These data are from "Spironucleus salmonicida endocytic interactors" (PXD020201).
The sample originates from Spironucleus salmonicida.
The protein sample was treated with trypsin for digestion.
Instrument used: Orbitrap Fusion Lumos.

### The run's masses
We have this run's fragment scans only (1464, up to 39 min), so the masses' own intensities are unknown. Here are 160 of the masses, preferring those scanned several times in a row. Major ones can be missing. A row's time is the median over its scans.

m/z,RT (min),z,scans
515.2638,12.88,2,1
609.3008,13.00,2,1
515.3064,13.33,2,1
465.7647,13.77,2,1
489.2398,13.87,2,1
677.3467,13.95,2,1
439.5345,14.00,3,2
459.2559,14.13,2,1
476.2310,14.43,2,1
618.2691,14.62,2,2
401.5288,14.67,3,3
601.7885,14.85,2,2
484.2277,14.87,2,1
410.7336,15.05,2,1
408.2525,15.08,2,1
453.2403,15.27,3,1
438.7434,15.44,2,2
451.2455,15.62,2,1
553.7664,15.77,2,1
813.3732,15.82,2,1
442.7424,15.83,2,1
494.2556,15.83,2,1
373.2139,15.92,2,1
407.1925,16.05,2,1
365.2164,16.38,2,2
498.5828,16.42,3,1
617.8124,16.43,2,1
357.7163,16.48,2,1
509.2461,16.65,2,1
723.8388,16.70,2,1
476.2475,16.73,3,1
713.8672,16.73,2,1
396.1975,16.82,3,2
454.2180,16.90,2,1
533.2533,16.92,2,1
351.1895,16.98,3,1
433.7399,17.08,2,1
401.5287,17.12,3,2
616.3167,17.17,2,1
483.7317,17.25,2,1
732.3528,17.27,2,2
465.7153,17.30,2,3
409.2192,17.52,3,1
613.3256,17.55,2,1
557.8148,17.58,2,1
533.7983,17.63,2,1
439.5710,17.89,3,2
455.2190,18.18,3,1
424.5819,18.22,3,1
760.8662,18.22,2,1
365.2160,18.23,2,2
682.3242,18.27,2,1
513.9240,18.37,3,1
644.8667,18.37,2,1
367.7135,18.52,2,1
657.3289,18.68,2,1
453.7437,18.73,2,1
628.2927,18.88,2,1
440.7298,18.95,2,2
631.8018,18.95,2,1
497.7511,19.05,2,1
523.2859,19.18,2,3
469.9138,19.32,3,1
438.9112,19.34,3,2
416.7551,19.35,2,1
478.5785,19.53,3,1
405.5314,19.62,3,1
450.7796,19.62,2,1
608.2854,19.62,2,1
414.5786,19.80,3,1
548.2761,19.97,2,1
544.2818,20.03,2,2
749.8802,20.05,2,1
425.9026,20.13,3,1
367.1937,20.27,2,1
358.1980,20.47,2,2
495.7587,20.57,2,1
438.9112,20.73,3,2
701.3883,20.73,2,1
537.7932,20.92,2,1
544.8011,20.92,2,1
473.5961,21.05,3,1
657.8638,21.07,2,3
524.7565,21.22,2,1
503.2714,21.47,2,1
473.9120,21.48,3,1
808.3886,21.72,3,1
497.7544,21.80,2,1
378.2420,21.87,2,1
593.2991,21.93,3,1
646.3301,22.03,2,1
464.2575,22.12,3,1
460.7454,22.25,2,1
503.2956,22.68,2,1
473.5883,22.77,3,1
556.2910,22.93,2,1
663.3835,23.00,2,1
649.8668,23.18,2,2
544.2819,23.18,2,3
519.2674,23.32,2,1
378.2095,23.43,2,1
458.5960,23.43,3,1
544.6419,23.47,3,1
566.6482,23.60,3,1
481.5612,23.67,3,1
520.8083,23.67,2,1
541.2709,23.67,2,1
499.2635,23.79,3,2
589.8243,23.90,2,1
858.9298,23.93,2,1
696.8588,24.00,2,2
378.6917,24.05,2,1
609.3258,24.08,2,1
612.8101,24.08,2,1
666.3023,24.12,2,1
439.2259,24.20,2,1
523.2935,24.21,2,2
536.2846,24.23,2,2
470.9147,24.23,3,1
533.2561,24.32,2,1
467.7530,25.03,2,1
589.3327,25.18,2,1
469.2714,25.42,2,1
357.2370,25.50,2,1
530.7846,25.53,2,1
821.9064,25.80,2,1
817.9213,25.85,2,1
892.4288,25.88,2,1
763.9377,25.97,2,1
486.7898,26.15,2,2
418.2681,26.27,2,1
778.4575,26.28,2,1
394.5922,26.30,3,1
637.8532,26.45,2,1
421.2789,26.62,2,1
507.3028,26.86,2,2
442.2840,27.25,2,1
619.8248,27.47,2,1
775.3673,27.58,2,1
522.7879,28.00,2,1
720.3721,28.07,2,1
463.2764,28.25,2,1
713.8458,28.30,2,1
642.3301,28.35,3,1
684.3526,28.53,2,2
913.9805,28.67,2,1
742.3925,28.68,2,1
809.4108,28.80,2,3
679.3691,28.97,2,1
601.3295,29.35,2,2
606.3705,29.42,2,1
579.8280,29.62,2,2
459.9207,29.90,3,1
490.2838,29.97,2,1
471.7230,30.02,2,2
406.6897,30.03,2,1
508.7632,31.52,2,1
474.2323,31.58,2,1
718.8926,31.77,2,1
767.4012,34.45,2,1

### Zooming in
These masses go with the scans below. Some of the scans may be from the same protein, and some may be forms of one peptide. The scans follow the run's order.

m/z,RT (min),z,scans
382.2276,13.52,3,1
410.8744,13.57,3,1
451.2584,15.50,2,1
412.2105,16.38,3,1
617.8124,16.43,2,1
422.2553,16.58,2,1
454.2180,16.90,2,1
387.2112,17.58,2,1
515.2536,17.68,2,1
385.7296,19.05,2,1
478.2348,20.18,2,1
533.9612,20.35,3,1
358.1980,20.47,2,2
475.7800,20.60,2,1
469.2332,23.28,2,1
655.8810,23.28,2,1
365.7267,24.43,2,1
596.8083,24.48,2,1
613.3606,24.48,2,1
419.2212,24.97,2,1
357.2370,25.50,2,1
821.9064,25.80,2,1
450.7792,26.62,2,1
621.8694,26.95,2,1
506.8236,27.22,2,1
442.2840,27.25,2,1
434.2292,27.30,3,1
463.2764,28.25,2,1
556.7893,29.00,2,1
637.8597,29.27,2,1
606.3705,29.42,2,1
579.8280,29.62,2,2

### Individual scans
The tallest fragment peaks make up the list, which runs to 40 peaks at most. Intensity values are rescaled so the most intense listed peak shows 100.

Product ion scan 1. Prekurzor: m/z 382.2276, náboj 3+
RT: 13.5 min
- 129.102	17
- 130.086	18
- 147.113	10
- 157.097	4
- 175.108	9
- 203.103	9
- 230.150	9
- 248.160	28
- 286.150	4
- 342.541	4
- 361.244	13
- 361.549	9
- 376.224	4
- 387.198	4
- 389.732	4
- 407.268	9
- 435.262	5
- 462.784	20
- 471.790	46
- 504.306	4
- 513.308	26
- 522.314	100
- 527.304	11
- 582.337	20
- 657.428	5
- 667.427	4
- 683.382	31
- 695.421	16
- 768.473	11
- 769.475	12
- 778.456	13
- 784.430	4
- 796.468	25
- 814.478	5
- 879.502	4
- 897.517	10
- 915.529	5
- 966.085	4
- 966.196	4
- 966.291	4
Ion assignments:
ion	m/z
y1	147.113
y2	248.160
y3	361.244
y6	657.428
y7++	407.268
y8++	471.790
y9++	522.314
b2	203.103
b7	784.430
b8	897.517
y1-H2O	129.102
y1-NH3	130.086
y2-H2O	230.150
y8-H2O++	462.784
y9-H2O++	513.308
b8-H2O	879.502
a2	175.108
prec-H2O+++	376.224
ER internal	286.150
TER internal	387.198
Match: TTERPAKITK (99%)
Source protein: Uncharacterized protein (SS50377_20858, A0A9P8S294)

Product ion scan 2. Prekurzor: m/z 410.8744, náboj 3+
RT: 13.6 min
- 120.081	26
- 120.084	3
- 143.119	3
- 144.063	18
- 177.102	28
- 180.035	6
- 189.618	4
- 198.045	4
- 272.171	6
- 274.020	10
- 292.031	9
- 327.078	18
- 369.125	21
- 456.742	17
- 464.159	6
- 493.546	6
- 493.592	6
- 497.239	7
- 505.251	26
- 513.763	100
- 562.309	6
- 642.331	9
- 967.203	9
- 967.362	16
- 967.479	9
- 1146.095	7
Ion assignments:
ion	m/z
y2	272.171
y5	642.331
y7++	456.742
y8++	513.763
y4-NH3	497.239
y8-NH3++	505.251
a2	177.102
imm(F)	120.081
Match: GFNNRQNQPR (90%)
Source protein: Collagen alpha 1 chain (SS50377_16063, V6LIM5)

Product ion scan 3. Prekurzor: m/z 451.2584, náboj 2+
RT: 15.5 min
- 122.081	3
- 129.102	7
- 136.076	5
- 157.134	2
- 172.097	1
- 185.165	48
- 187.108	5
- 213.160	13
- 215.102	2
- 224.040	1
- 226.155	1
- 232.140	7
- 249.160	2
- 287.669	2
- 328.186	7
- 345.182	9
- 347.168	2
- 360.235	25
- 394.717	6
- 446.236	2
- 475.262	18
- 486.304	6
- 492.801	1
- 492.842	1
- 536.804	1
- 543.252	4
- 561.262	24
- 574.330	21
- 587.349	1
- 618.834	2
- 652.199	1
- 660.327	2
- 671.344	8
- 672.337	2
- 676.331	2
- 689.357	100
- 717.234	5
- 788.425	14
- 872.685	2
Ion assignments:
ion	m/z
y3	360.235
y4	475.262
y5	574.330
y5++	287.669
y6	689.357
y6++	345.182
y7	788.425
y7++	394.717
b2	213.160
b3	328.186
y1-H2O	129.102
y6-H2O	671.344
y6-NH3	672.337
a2	185.165
VD-CO internal	187.108
VD internal	215.102
Match: LVDVDGRK (99%)
Source protein: Vacuolar ATP synthase subunit B (SS50377_13022, V6LQL3)

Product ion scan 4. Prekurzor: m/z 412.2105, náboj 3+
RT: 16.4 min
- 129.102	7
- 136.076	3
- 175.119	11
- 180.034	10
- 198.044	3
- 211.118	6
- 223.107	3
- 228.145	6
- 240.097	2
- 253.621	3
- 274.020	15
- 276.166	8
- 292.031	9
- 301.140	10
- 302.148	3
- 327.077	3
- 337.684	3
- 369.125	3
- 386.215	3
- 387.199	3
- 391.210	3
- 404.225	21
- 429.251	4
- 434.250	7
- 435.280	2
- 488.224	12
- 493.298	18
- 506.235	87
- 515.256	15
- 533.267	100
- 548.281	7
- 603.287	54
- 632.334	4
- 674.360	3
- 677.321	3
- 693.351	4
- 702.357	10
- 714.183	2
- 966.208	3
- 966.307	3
Ion assignments:
ion	m/z
y1	175.119
y2	276.166
y3	404.225
y4	533.267
y5	632.334
b2	228.145
b3	391.210
b4	506.235
b4++	253.621
b5	603.287
b5++	302.148
b6	702.357
y3-H2O	386.215
y3-NH3	387.199
y4-H2O	515.256
b2-NH3	211.118
b4-H2O	488.224
a6	674.360
imm(Y)	136.076
Match: ARYDPVEQTR (99%)
Source protein: Elongator complex protein 3 (SS50377_10392, V6LX38)

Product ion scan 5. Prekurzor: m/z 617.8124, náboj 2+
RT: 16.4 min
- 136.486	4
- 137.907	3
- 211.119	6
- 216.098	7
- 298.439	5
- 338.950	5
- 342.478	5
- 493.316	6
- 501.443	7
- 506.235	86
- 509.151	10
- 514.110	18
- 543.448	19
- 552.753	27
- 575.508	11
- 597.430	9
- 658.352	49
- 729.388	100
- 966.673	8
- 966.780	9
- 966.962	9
Ion assignments:
ion	m/z
y6	729.388
b4	506.235
b2-NH3	211.119
Match: ARYDPVEQTR (60%)
Source protein: Elongator complex protein 3 (SS50377_10392, V6LX38), if the peptide is right

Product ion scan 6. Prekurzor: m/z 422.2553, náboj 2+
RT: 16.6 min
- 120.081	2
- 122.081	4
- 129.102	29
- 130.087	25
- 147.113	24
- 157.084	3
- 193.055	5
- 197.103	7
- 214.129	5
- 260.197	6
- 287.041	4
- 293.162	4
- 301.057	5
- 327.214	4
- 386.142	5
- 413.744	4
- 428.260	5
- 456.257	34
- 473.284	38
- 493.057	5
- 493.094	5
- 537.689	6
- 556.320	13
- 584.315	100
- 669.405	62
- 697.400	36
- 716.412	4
Ion assignments:
ion	m/z
y1	147.113
y2	260.197
b2	214.129
b3	327.214
b4	456.257
b5	584.315
b6	697.400
y1-H2O	129.102
y1-NH3	130.087
b2-NH3	197.103
a4	428.260
a5	556.320
a6	669.405
prec-NH3++	413.744
Match: GRLEQLK (85%)
Source protein: Elongator complex protein 3 (SS50377_10392, V6LX38)

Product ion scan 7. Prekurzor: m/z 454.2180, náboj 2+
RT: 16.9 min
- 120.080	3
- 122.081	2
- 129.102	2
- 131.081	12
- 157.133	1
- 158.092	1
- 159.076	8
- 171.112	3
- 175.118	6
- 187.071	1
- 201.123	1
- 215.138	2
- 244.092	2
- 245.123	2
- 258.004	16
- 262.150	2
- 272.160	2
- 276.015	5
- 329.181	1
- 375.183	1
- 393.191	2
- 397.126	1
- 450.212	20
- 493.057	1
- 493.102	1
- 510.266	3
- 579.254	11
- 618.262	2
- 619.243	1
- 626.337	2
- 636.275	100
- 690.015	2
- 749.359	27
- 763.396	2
Ion assignments:
ion	m/z
y1	175.118
y2	262.150
y3	393.191
y4	450.212
y5	579.254
y6	636.275
y7	749.359
y7++	375.183
b2	159.076
b3	272.160
b4	329.181
y1-NH3	158.092
y2-NH3	245.123
y6-H2O	618.262
y6-NH3	619.243
a2	131.081
IG internal	171.112
GE internal	187.071
GEG internal	244.092
Match: SAIGEGMSR (99%)
Source protein: Vacuolar ATP synthase subunit B (SS50377_13022, V6LQL3)

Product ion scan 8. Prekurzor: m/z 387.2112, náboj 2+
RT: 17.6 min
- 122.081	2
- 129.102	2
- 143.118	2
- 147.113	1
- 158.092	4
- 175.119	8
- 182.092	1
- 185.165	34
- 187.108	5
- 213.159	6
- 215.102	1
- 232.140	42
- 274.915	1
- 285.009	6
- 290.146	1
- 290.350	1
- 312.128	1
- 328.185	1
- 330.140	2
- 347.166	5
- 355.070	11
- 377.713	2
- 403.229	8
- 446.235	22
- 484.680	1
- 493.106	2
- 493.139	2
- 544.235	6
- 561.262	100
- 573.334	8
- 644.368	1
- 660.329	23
Against scan 3, the neutral mass is about 128.09 Da lighter. Recurring here: scan 3's b2 and b3. Moved by the same mass: that scan's y3 to 232.140 (y2 here), y4 to 347.166 (y3 here), y5 to 446.235 (y4 here), y6 to 561.262 (y5 here), y7 to 660.329 (y6 here).
Ion assignments:
ion	m/z
y1	175.119
y2	232.140
y3	347.166
y4	446.235
y5	561.262
y6	660.329
b2	213.159
b3	328.185
y1-NH3	158.092
y3-NH3	330.140
y5-NH3	544.235
a2	185.165
VD-CO internal	187.108
VD internal	215.102
Match: LVDVDGR (99%)
Source protein: Vacuolar ATP synthase subunit B (SS50377_13022, V6LQL3)

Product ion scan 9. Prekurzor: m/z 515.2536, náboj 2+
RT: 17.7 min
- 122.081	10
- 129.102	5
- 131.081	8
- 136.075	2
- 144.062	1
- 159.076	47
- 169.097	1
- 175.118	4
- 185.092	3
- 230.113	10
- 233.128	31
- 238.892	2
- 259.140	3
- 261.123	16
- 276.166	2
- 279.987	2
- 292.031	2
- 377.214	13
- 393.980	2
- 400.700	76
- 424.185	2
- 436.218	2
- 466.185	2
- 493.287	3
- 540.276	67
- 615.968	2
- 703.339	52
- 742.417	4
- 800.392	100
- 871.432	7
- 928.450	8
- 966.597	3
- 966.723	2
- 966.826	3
Ion assignments:
ion	m/z
y1	175.118
y2	276.166
y3	377.214
y4	540.276
y5	703.339
y6	800.392
y6++	400.700
y7	871.432
y7++	436.218
y8	928.450
b2	159.076
b3	230.113
y2-NH3	259.140
a2	131.081
AP internal	169.097
PY-CO internal	233.128
PY internal	261.123
PYY internal	424.185
imm(Y)	136.075
Match: TGAPYYTTR (99%)
Source protein: Major facilitator superfamily protein (SS50377_16939, V6LFF9)

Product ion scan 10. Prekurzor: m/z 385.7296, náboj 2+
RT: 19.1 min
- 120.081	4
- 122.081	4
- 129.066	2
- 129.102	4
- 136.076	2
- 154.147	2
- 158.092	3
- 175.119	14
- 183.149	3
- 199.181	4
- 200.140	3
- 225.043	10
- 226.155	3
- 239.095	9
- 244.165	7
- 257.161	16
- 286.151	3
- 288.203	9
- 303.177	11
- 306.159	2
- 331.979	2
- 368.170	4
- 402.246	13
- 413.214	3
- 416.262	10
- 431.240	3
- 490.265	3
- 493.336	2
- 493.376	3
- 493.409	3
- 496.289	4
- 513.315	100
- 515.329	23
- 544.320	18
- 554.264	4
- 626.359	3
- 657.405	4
Ion assignments:
ion	m/z
y1	175.119
y2	303.177
y3	416.262
y4	513.315
y4++	257.161
y1-NH3	158.092
y2-NH3	286.151
y4-NH3	496.289
Match: SGIPIQR (80%)
Source protein: Uncharacterized protein (SS50377_20691, A0A9P8S1J7), if the peptide is right

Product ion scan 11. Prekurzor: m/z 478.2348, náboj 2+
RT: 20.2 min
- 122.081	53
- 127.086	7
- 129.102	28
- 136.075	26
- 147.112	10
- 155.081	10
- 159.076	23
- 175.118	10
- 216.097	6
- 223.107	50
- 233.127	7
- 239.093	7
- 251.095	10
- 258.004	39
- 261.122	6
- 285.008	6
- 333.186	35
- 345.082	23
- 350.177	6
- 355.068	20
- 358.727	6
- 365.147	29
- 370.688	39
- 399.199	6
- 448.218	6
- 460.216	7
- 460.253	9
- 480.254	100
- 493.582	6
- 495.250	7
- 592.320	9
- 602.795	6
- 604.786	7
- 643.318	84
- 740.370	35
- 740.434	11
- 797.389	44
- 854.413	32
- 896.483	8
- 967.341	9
Ion assignments:
ion	m/z
y1	175.118
y3	333.186
y4	480.254
y5	643.318
y6	740.370
y6++	370.688
y7	797.389
y7++	399.199
y8	854.413
b2	159.076
b3	216.097
GP-CO internal	127.086
GP internal	155.081
PY-CO internal	233.127
PY internal	261.122
imm(Y)	136.075
Match: TGGPYFTGR (99%)
Source protein: MFS and transmembrane domain-containing protein (SS50377_17525, V6LEA7)

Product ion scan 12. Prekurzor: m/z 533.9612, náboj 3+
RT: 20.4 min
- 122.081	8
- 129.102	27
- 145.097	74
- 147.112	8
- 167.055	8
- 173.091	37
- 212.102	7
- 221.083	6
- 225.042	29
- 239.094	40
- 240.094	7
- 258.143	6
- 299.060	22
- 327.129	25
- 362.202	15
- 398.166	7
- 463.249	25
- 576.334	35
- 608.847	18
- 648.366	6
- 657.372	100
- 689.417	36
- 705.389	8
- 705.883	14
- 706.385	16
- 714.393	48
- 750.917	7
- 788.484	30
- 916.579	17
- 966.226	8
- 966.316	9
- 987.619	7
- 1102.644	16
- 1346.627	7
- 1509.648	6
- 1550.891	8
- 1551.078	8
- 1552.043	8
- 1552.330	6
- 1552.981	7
Ion assignments:
ion	m/z
y1	147.112
y3	362.202
y4	463.249
y5	576.334
y6	689.417
y7	788.484
y8	916.579
y9	987.619
y10	1102.644
y11++	608.847
y12++	657.372
y13++	714.393
b2	173.091
y1-H2O	129.102
y2-NH3	258.143
y12-H2O++	648.366
y13-H2O++	705.389
y13-NH3++	705.883
a2	145.097
NP internal	212.102
PND internal	327.129
PNDA internal	398.166
y13-NH3++ isotope	706.385
Match: TANPNDAKVILTSQK (99%)
Source protein: Galactokinase (SS50377_16680, V6LGI2)

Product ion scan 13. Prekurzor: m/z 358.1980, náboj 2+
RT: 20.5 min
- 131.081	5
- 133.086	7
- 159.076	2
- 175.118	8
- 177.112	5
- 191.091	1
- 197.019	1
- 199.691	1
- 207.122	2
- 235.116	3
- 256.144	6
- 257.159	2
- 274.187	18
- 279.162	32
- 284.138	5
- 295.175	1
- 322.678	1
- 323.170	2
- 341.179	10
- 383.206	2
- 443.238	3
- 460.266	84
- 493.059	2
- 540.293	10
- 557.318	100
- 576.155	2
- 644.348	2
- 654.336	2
Ion assignments: -
Match: none found

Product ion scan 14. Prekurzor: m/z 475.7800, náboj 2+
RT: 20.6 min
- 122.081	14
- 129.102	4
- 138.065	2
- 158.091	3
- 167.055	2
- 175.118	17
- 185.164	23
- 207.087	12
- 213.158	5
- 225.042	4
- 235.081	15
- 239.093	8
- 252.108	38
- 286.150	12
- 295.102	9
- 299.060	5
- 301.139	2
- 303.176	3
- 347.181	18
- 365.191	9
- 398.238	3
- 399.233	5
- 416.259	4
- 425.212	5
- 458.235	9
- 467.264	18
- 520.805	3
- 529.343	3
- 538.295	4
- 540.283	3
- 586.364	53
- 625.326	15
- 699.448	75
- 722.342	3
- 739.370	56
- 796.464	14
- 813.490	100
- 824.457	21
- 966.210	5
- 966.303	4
Ion assignments:
ion	m/z
y1	175.118
y2	303.176
y3	416.259
y4	529.343
y5	586.364
y6	699.448
y7	813.490
b2	252.108
b3	365.191
y1-NH3	158.091
y2-NH3	286.150
y3-NH3	399.233
y7-NH3	796.464
b2-NH3	235.081
b3-H2O	347.181
prec-NH3++	467.264
NIGL internal	398.238
Match: HNIGLIQR (99%)
Source protein: Calponin homology (CH) domain-containing protein (SS50377_13331, V6LS56)

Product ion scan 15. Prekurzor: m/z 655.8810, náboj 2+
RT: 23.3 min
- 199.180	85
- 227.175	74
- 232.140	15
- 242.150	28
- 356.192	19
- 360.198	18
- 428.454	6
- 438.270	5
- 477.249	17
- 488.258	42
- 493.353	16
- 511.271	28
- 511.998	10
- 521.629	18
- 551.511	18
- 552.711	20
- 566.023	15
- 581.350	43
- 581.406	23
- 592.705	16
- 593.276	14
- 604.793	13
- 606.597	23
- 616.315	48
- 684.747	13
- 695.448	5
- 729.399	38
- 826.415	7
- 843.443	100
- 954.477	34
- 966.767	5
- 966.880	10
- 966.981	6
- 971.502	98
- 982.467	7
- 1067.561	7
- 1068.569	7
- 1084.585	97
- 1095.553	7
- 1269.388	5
Ion assignments:
ion	m/z
y2	232.140
y3	360.198
y4	488.258
y5	616.315
y6	729.399
y7	843.443
y8	971.502
y9	1084.585
b2	227.175
b6	695.448
y7-NH3	826.415
y8-NH3	954.477
y9-NH3	1067.561
a2	199.180
IQ internal	242.150
IQN internal	356.192
y9-NH3 isotope	1068.569
Match: IIIQNLQQQGR (99%)
Source protein: Microtubule associated protein (SS50377_11821, V6LTX3)

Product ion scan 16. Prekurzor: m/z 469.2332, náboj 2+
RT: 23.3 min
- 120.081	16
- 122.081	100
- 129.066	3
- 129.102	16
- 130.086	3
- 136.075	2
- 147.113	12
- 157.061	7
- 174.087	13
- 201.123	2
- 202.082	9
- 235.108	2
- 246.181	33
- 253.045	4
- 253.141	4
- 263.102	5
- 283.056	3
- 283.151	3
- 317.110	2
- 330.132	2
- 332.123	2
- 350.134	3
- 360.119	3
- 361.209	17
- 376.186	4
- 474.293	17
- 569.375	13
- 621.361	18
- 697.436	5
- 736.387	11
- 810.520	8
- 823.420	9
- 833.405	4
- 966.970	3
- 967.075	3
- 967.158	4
Ion assignments:
ion	m/z
y1	147.113
y2	246.181
y3	361.209
y4	474.293
y5	621.361
y6	736.387
y7	823.420
b2	202.082
b3	317.110
y1-H2O	129.102
y1-NH3	130.086
a2	174.087
DF-CO internal	235.108
DF internal	263.102
SDF-H2O internal	332.123
SDF internal	350.134
DFI internal	376.186
imm(F)	120.081
Match: NSDFIDVK (99%)
Source protein: Collagen alpha 1 chain (SS50377_16063, V6LIM5)

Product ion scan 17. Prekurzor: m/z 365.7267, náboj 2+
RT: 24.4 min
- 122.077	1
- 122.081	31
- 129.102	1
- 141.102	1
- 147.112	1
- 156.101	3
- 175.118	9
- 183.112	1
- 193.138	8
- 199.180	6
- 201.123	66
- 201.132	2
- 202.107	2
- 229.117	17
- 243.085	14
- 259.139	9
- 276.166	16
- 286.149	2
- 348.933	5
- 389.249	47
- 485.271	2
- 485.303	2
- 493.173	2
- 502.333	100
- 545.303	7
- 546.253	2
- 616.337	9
Ion assignments: -
Match: no peptide assigned

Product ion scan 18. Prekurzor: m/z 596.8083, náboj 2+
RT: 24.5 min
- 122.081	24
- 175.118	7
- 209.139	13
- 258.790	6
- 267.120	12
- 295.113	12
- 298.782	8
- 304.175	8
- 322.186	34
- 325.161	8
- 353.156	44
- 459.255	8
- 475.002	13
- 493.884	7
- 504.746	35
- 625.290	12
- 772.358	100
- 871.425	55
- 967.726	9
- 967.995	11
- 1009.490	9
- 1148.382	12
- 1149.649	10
Ion assignments:
ion	m/z
y1	175.118
y5	625.290
y6	772.358
y7	871.425
y8++	504.746
b3	322.186
b3-H2O	304.175
Match: ALHVFSEAYR (98%)
Source protein: Galactokinase (SS50377_16680, V6LGI2)

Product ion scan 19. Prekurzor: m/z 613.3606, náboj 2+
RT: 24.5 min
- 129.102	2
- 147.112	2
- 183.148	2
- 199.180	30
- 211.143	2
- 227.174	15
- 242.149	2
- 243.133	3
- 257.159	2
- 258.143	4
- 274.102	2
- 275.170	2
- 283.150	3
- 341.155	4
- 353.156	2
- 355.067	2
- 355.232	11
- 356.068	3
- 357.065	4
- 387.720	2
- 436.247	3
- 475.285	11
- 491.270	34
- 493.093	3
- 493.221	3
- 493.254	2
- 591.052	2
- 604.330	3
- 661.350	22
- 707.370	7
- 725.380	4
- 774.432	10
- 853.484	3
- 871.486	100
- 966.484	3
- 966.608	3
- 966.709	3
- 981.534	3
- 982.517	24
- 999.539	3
Ion assignments:
ion	m/z
y1	147.112
y2	275.170
y4	475.285
y5	604.330
y6	661.350
y7	774.432
y7++	387.720
y8	871.486
y8++	436.247
y9	999.539
b2	227.174
b3	355.232
y1-H2O	129.102
y2-H2O	257.159
y2-NH3	258.143
y9-H2O	981.534
y9-NH3	982.517
y9-H2O++	491.270
a2	199.180
PI-CO internal	183.148
PI internal	211.143
IQ internal	242.149
GES internal	274.102
Match: LIQPIGESIQK (99%)
Source protein: Microtubule associated protein (SS50377_11821, V6LTX3)

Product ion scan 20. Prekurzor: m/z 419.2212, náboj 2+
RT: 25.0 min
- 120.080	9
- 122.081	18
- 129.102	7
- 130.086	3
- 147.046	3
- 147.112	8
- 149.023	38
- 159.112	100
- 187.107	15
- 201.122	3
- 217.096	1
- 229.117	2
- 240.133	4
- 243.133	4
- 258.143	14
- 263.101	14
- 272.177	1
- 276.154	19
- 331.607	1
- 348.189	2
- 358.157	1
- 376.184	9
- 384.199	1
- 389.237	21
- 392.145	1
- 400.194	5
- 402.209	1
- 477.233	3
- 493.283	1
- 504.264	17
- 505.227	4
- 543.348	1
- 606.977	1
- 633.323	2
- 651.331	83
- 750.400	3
Ion assignments:
ion	m/z
y1	147.112
y2	276.154
y3	389.237
y4	504.264
y5	651.331
y6	750.400
b2	187.107
y1-H2O	129.102
y1-NH3	130.086
y2-H2O	258.143
y5-H2O	633.323
a2	159.112
DI-CO internal	201.122
DI internal	229.117
IE internal	243.133
FD internal	263.101
DIE internal	358.157
FDI internal	376.184
FDIE internal	505.227
imm(F)	120.080
Match: SVFDIEK (98%)
Source protein: Galactokinase (SS50377_16680, V6LGI2)

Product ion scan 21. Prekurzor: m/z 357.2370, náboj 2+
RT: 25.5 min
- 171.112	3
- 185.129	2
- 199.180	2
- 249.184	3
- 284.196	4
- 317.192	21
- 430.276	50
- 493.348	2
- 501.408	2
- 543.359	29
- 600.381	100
Ion assignments:
ion	m/z
y3	317.192
y4	430.276
y5	543.359
y6	600.381
b2	171.112
b3	284.196
LA internal	185.129
Match: LGLLAAR (98%)
Source protein: Galactokinase (SS50377_16680, V6LGI2)

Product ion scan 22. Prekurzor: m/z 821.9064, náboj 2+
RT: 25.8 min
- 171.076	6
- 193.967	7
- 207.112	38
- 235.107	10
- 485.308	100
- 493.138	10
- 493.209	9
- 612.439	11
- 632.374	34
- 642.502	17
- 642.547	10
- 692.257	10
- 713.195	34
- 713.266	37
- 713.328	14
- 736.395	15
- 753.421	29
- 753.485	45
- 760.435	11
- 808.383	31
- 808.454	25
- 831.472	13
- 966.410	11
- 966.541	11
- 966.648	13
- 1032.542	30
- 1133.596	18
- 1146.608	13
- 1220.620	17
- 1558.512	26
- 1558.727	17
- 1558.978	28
Ion assignments:
ion	m/z
y4	485.308
y5	632.374
y6	760.435
y7	831.472
y9	1032.542
y10	1133.596
y11	1220.620
b2	235.107
a2	207.112
Match: SFSTSTSNAQFPQLK (99%)
Source protein: Uncharacterized protein (SS50377_13494, V6LP78)

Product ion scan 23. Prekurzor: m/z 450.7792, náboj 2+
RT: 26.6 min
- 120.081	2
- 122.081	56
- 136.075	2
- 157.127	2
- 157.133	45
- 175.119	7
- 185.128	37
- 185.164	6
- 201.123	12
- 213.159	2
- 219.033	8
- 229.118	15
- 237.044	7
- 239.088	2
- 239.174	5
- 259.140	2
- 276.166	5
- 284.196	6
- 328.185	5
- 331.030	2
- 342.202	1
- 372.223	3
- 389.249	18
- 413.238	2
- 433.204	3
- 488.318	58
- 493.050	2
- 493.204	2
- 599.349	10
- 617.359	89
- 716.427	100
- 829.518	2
Ion assignments:
ion	m/z
y1	175.119
y2	276.166
y3	389.249
y4	488.318
y5	617.359
y6	716.427
y7	829.518
b2	185.128
b3	284.196
b4	413.238
y2-NH3	259.140
y3-NH3	372.223
y5-H2O	599.349
a2	157.133
LV-CO internal	185.164
VE-CO internal	201.123
LV internal	213.159
VE internal	229.118
VEV internal	328.185
LVE internal	342.202
Match: ALVEVLTR (99%)
Source protein: Uncharacterized protein (SS50377_20858, A0A9P8S294)

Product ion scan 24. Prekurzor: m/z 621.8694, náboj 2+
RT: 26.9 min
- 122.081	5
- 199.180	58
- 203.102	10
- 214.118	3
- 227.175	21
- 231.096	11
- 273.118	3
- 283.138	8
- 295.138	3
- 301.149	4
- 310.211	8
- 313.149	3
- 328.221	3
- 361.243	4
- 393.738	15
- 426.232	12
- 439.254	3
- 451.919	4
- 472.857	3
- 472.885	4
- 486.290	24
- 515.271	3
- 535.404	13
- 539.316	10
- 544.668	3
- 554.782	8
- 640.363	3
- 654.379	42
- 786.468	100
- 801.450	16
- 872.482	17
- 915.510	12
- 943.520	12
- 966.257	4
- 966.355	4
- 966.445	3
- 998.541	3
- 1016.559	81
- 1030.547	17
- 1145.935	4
Ion assignments:
ion	m/z
y3	361.243
y7	786.468
y7++	393.738
y8	915.510
y9	1016.559
b2	227.175
b3	328.221
y9-H2O	998.541
b3-H2O	310.211
b4-H2O	439.254
a2	199.180
TE-CO internal	203.102
TE internal	231.096
PSQ-H2O internal	295.138
PSQ internal	313.149
PSQI internal	426.232
PSQIL internal	539.316
PSQILT internal	640.363
Match: LITEPSQILTK (90%)
Source protein: Collagen alpha 1 chain (SS50377_16063, V6LIM5)

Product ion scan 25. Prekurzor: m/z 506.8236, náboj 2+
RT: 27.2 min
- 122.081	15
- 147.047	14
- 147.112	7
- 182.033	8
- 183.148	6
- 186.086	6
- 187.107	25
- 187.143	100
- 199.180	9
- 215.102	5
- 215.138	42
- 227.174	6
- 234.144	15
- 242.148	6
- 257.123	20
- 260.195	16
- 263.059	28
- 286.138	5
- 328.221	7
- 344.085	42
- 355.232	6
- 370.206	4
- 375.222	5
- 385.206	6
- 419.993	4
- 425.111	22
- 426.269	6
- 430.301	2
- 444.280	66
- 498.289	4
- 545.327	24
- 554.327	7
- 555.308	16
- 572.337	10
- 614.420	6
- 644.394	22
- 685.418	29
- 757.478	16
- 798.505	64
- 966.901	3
Ion assignments:
ion	m/z
y1	147.112
y2	234.144
y4	444.280
y5	572.337
y6	685.418
y7	798.505
b2	215.138
b3	328.221
y4-H2O	426.269
y5-H2O	554.327
y5-NH3	555.308
a2	187.143
LI-CO internal	199.180
LI internal	227.174
LQ internal	242.148
ILQ internal	355.232
Match: TLILQPISK (95%)
Source protein: Collagen alpha 1 chain (SS50377_16063, V6LIM5)

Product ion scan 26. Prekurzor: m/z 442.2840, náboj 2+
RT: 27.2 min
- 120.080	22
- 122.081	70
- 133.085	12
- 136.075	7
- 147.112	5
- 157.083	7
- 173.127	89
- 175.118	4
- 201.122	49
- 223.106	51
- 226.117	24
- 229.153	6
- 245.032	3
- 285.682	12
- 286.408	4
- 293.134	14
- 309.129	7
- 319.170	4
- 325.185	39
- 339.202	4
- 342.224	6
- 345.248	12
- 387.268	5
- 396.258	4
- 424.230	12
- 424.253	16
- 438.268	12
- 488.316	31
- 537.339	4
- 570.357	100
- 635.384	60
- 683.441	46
Ion assignments:
ion	m/z
y1	147.112
y3	345.248
y5	570.357
y5++	285.682
y6	683.441
y6++	342.224
b2	201.122
y2-NH3	229.153
a2	173.127
PQ internal	226.117
PQV internal	325.185
LPQ internal	339.202
PQVV internal	424.253
LPQV internal	438.268
Match: SLLPQVVK (90%)
Source protein: Intraflagellar transport protein 52 (SS50377_12309, V6M2X2)

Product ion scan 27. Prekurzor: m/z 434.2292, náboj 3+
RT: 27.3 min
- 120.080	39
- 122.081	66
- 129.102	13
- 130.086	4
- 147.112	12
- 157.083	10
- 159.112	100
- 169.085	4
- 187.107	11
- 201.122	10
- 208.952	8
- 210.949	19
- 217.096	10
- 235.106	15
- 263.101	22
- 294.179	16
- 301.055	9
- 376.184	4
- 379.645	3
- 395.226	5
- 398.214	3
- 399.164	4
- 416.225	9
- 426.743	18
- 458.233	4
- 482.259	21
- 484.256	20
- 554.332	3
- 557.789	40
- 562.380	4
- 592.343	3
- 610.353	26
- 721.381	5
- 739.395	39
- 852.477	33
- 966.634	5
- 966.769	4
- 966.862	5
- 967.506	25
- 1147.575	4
Relative to scan 20, the neutral mass is about 463.24 Da heavier. The peaks in common include scan 20's b2 and y1. Shifted by that mass: that scan's y2 to 739.395 (y6 here), y3 to 852.477 (y7 here), y4 to 967.506 (y8 here).
Ion assignments:
ion	m/z
y1	147.112
y2	294.179
y3	395.226
y4	482.259
y5	610.353
y6	739.395
y7	852.477
y7++	426.743
y8	967.506
y8++	484.256
y9++	557.789
b2	187.107
y1-H2O	129.102
y1-NH3	130.086
y5-H2O	592.343
y6-H2O	721.381
a2	159.112
FD-CO internal	235.106
FD internal	263.101
FDI internal	376.184
imm(F)	120.080
Match: SVFDIEKSTFK (99%)
Source protein: Galactokinase (SS50377_16680, V6LGI2)

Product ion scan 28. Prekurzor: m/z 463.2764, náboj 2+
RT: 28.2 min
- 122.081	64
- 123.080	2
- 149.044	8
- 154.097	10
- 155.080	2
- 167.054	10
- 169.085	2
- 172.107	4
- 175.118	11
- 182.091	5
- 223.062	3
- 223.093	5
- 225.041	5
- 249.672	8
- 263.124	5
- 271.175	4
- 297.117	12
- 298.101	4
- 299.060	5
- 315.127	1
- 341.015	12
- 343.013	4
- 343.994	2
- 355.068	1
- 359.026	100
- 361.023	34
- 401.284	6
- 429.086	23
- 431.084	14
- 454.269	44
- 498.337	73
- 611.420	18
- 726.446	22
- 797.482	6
Ion assignments:
ion	m/z
y1	175.118
y3	401.284
y4	498.337
y4++	249.672
y5	611.420
y6	726.446
y7	797.482
b3	315.127
y2-NH3	271.175
b2-H2O	182.091
b3-H2O	297.117
b3-NH3	298.101
a2	172.107
prec-H2O++	454.269
Match: QADLPLLR (99%)
Source protein: Uncharacterized protein (SS50377_11243, V6LY32)

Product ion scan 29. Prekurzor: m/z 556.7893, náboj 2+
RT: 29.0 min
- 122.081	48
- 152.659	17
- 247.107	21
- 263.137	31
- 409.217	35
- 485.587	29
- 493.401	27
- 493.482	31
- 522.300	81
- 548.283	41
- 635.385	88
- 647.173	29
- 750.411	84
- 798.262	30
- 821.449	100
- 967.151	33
Ion assignments:
ion	m/z
y3	409.217
y4	522.300
y5	635.385
y6	750.411
y7	821.449
Match: QYADLIFSR (98%)
Source protein: Collagen alpha 1 chain (SS50377_16063, V6LIM5)

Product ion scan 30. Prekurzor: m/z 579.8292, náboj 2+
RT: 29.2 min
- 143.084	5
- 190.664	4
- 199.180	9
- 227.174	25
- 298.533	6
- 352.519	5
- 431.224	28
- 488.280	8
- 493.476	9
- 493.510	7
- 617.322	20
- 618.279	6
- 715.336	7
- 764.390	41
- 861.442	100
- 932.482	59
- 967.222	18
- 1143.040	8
Ion assignments:
ion	m/z
y4	488.280
y5	617.322
y6	764.390
y7	861.442
y7++	431.224
y8	932.482
b2	227.174
a2	199.180
PFENNL internal	715.336
Match: LLAPFENNLK (99%)
Source protein: Ankyrin repeat-containing protein (SS50377_20800, A0A9P8S264)

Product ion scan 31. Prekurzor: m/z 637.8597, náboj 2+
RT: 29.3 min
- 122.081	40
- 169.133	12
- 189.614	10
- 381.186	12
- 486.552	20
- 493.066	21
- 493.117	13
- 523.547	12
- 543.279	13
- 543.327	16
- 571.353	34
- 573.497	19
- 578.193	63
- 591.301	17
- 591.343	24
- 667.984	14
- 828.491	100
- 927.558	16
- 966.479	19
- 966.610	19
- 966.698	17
Ion assignments:
ion	m/z
y5	571.353
y8	828.491
y9	927.558
Match: YSPVSAVSLVPR (90%)
Source protein: DNA-directed RNA polymerase RPB3 (SS50377_14437, V6LPE8)

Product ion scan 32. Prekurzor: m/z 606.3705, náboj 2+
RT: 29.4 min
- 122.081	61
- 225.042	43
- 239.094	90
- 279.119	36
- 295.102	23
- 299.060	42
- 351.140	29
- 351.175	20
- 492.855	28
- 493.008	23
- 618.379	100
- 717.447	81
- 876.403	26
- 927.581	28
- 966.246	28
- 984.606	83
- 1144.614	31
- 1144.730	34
Ion assignments:
ion	m/z
y6	618.379
y7	717.447
y9	927.581
y10	984.606
Match: INGPLVTITGVK (90%)
Source protein: Vacuolar ATP synthase subunit B (SS50377_13022, V6LQL3)

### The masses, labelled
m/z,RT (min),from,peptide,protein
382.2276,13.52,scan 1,TTERPAKITK,Uncharacterized protein (A0A9P8S294)
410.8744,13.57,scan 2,GFNNRQNQPR,Collagen alpha 1 chain (V6LIM5)
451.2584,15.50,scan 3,LVDVDGRK,Vacuolar ATP synthase subunit B (V6LQL3)
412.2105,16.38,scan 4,ARYDPVEQTR,Elongator complex protein 3 (V6LX38)
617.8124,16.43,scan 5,ARYDPVEQTR (uncertain),"Elongator complex protein 3 (V6LX38), if the peptide is right"
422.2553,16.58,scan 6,GRLEQLK,Elongator complex protein 3 (V6LX38)
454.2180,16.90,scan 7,SAIGEGMSR,Vacuolar ATP synthase subunit B (V6LQL3)
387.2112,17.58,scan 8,LVDVDGR,Vacuolar ATP synthase subunit B (V6LQL3)
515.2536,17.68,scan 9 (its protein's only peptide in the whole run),TGAPYYTTR,Major facilitator superfamily protein (V6LFF9) (rests on one peptide)
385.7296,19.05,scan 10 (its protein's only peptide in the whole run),SGIPIQR (uncertain),"Uncharacterized protein (A0A9P8S1J7), if the peptide is right (rests on one peptide)"
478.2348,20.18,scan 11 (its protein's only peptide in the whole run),TGGPYFTGR,MFS and transmembrane domain-containing protein (V6LEA7) (rests on one peptide)
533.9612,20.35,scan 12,TANPNDAKVILTSQK,Galactokinase (V6LGI2)
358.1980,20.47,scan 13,unknown,-
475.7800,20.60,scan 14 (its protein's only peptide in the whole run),HNIGLIQR,Calponin homology (CH) domain-containing protein (V6LS56) (rests on one peptide)
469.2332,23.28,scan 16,NSDFIDVK,Collagen alpha 1 chain (V6LIM5)
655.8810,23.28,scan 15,IIIQNLQQQGR,Microtubule associated protein (V6LTX3)
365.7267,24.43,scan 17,unknown,-
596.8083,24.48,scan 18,ALHVFSEAYR,Galactokinase (V6LGI2)
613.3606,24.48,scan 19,LIQPIGESIQK,Microtubule associated protein (V6LTX3)
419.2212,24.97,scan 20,SVFDIEK,Galactokinase (V6LGI2)
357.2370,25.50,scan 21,LGLLAAR,Galactokinase (V6LGI2)
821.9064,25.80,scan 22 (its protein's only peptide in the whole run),SFSTSTSNAQFPQLK,Uncharacterized protein (V6LP78) (rests on one peptide)
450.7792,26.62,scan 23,ALVEVLTR,Uncharacterized protein (A0A9P8S294)
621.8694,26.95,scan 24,LITEPSQILTK,Collagen alpha 1 chain (V6LIM5)
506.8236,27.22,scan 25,TLILQPISK,Collagen alpha 1 chain (V6LIM5)
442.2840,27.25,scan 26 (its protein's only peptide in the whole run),SLLPQVVK,Intraflagellar transport protein 52 (V6M2X2) (rests on one peptide)
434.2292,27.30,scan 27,SVFDIEKSTFK,Galactokinase (V6LGI2)
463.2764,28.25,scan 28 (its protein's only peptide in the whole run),QADLPLLR,Uncharacterized protein (V6LY32) (rests on one peptide)
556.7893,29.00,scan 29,QYADLIFSR,Collagen alpha 1 chain (V6LIM5)
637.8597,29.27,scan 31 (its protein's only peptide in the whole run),YSPVSAVSLVPR,DNA-directed RNA polymerase RPB3 (V6LPE8) (rests on one peptide)
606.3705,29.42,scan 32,INGPLVTITGVK,Vacuolar ATP synthase subunit B (V6LQL3)
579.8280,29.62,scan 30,LLAPFENNLK,Ankyrin repeat-containing protein (A0A9P8S264)

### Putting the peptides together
- Scans 1 and 23: 2 peptides of Uncharacterized protein (SS50377_20858, A0A9P8S294). These scans cover residues 267-276 and 359-366 of its 381 residues.
- Scans 2, 16, 24, 25 and 29: 5 peptides of Collagen alpha 1 chain (SS50377_16063, V6LIM5). These scans cover residues 5-14, 64-74, 90-98 and 374-390 of its 532 residues.
- Scans 3, 7, 8 and 32: 4 peptides of Vacuolar ATP synthase subunit B (SS50377_13022, V6LQL3). These scans cover residues 14-25, 173-180 and 453-461 of its 555 residues.
- Scans 4 and 6: 2 peptides of Elongator complex protein 3 (SS50377_10392, V6LX38). These scans cover residues 125-141 of its 554 residues. Scan 5 may belong here too.
- Scans 12, 18, 20, 21 and 27: 5 peptides of Galactokinase (SS50377_16680, V6LGI2). These scans cover residues 113-119, 174-199 and 344-353 of its 466 residues.
- Scans 15 and 19: 2 peptides of Microtubule associated protein (SS50377_11821, V6LTX3). These scans cover residues 192-202 and 339-349 of its 527 residues.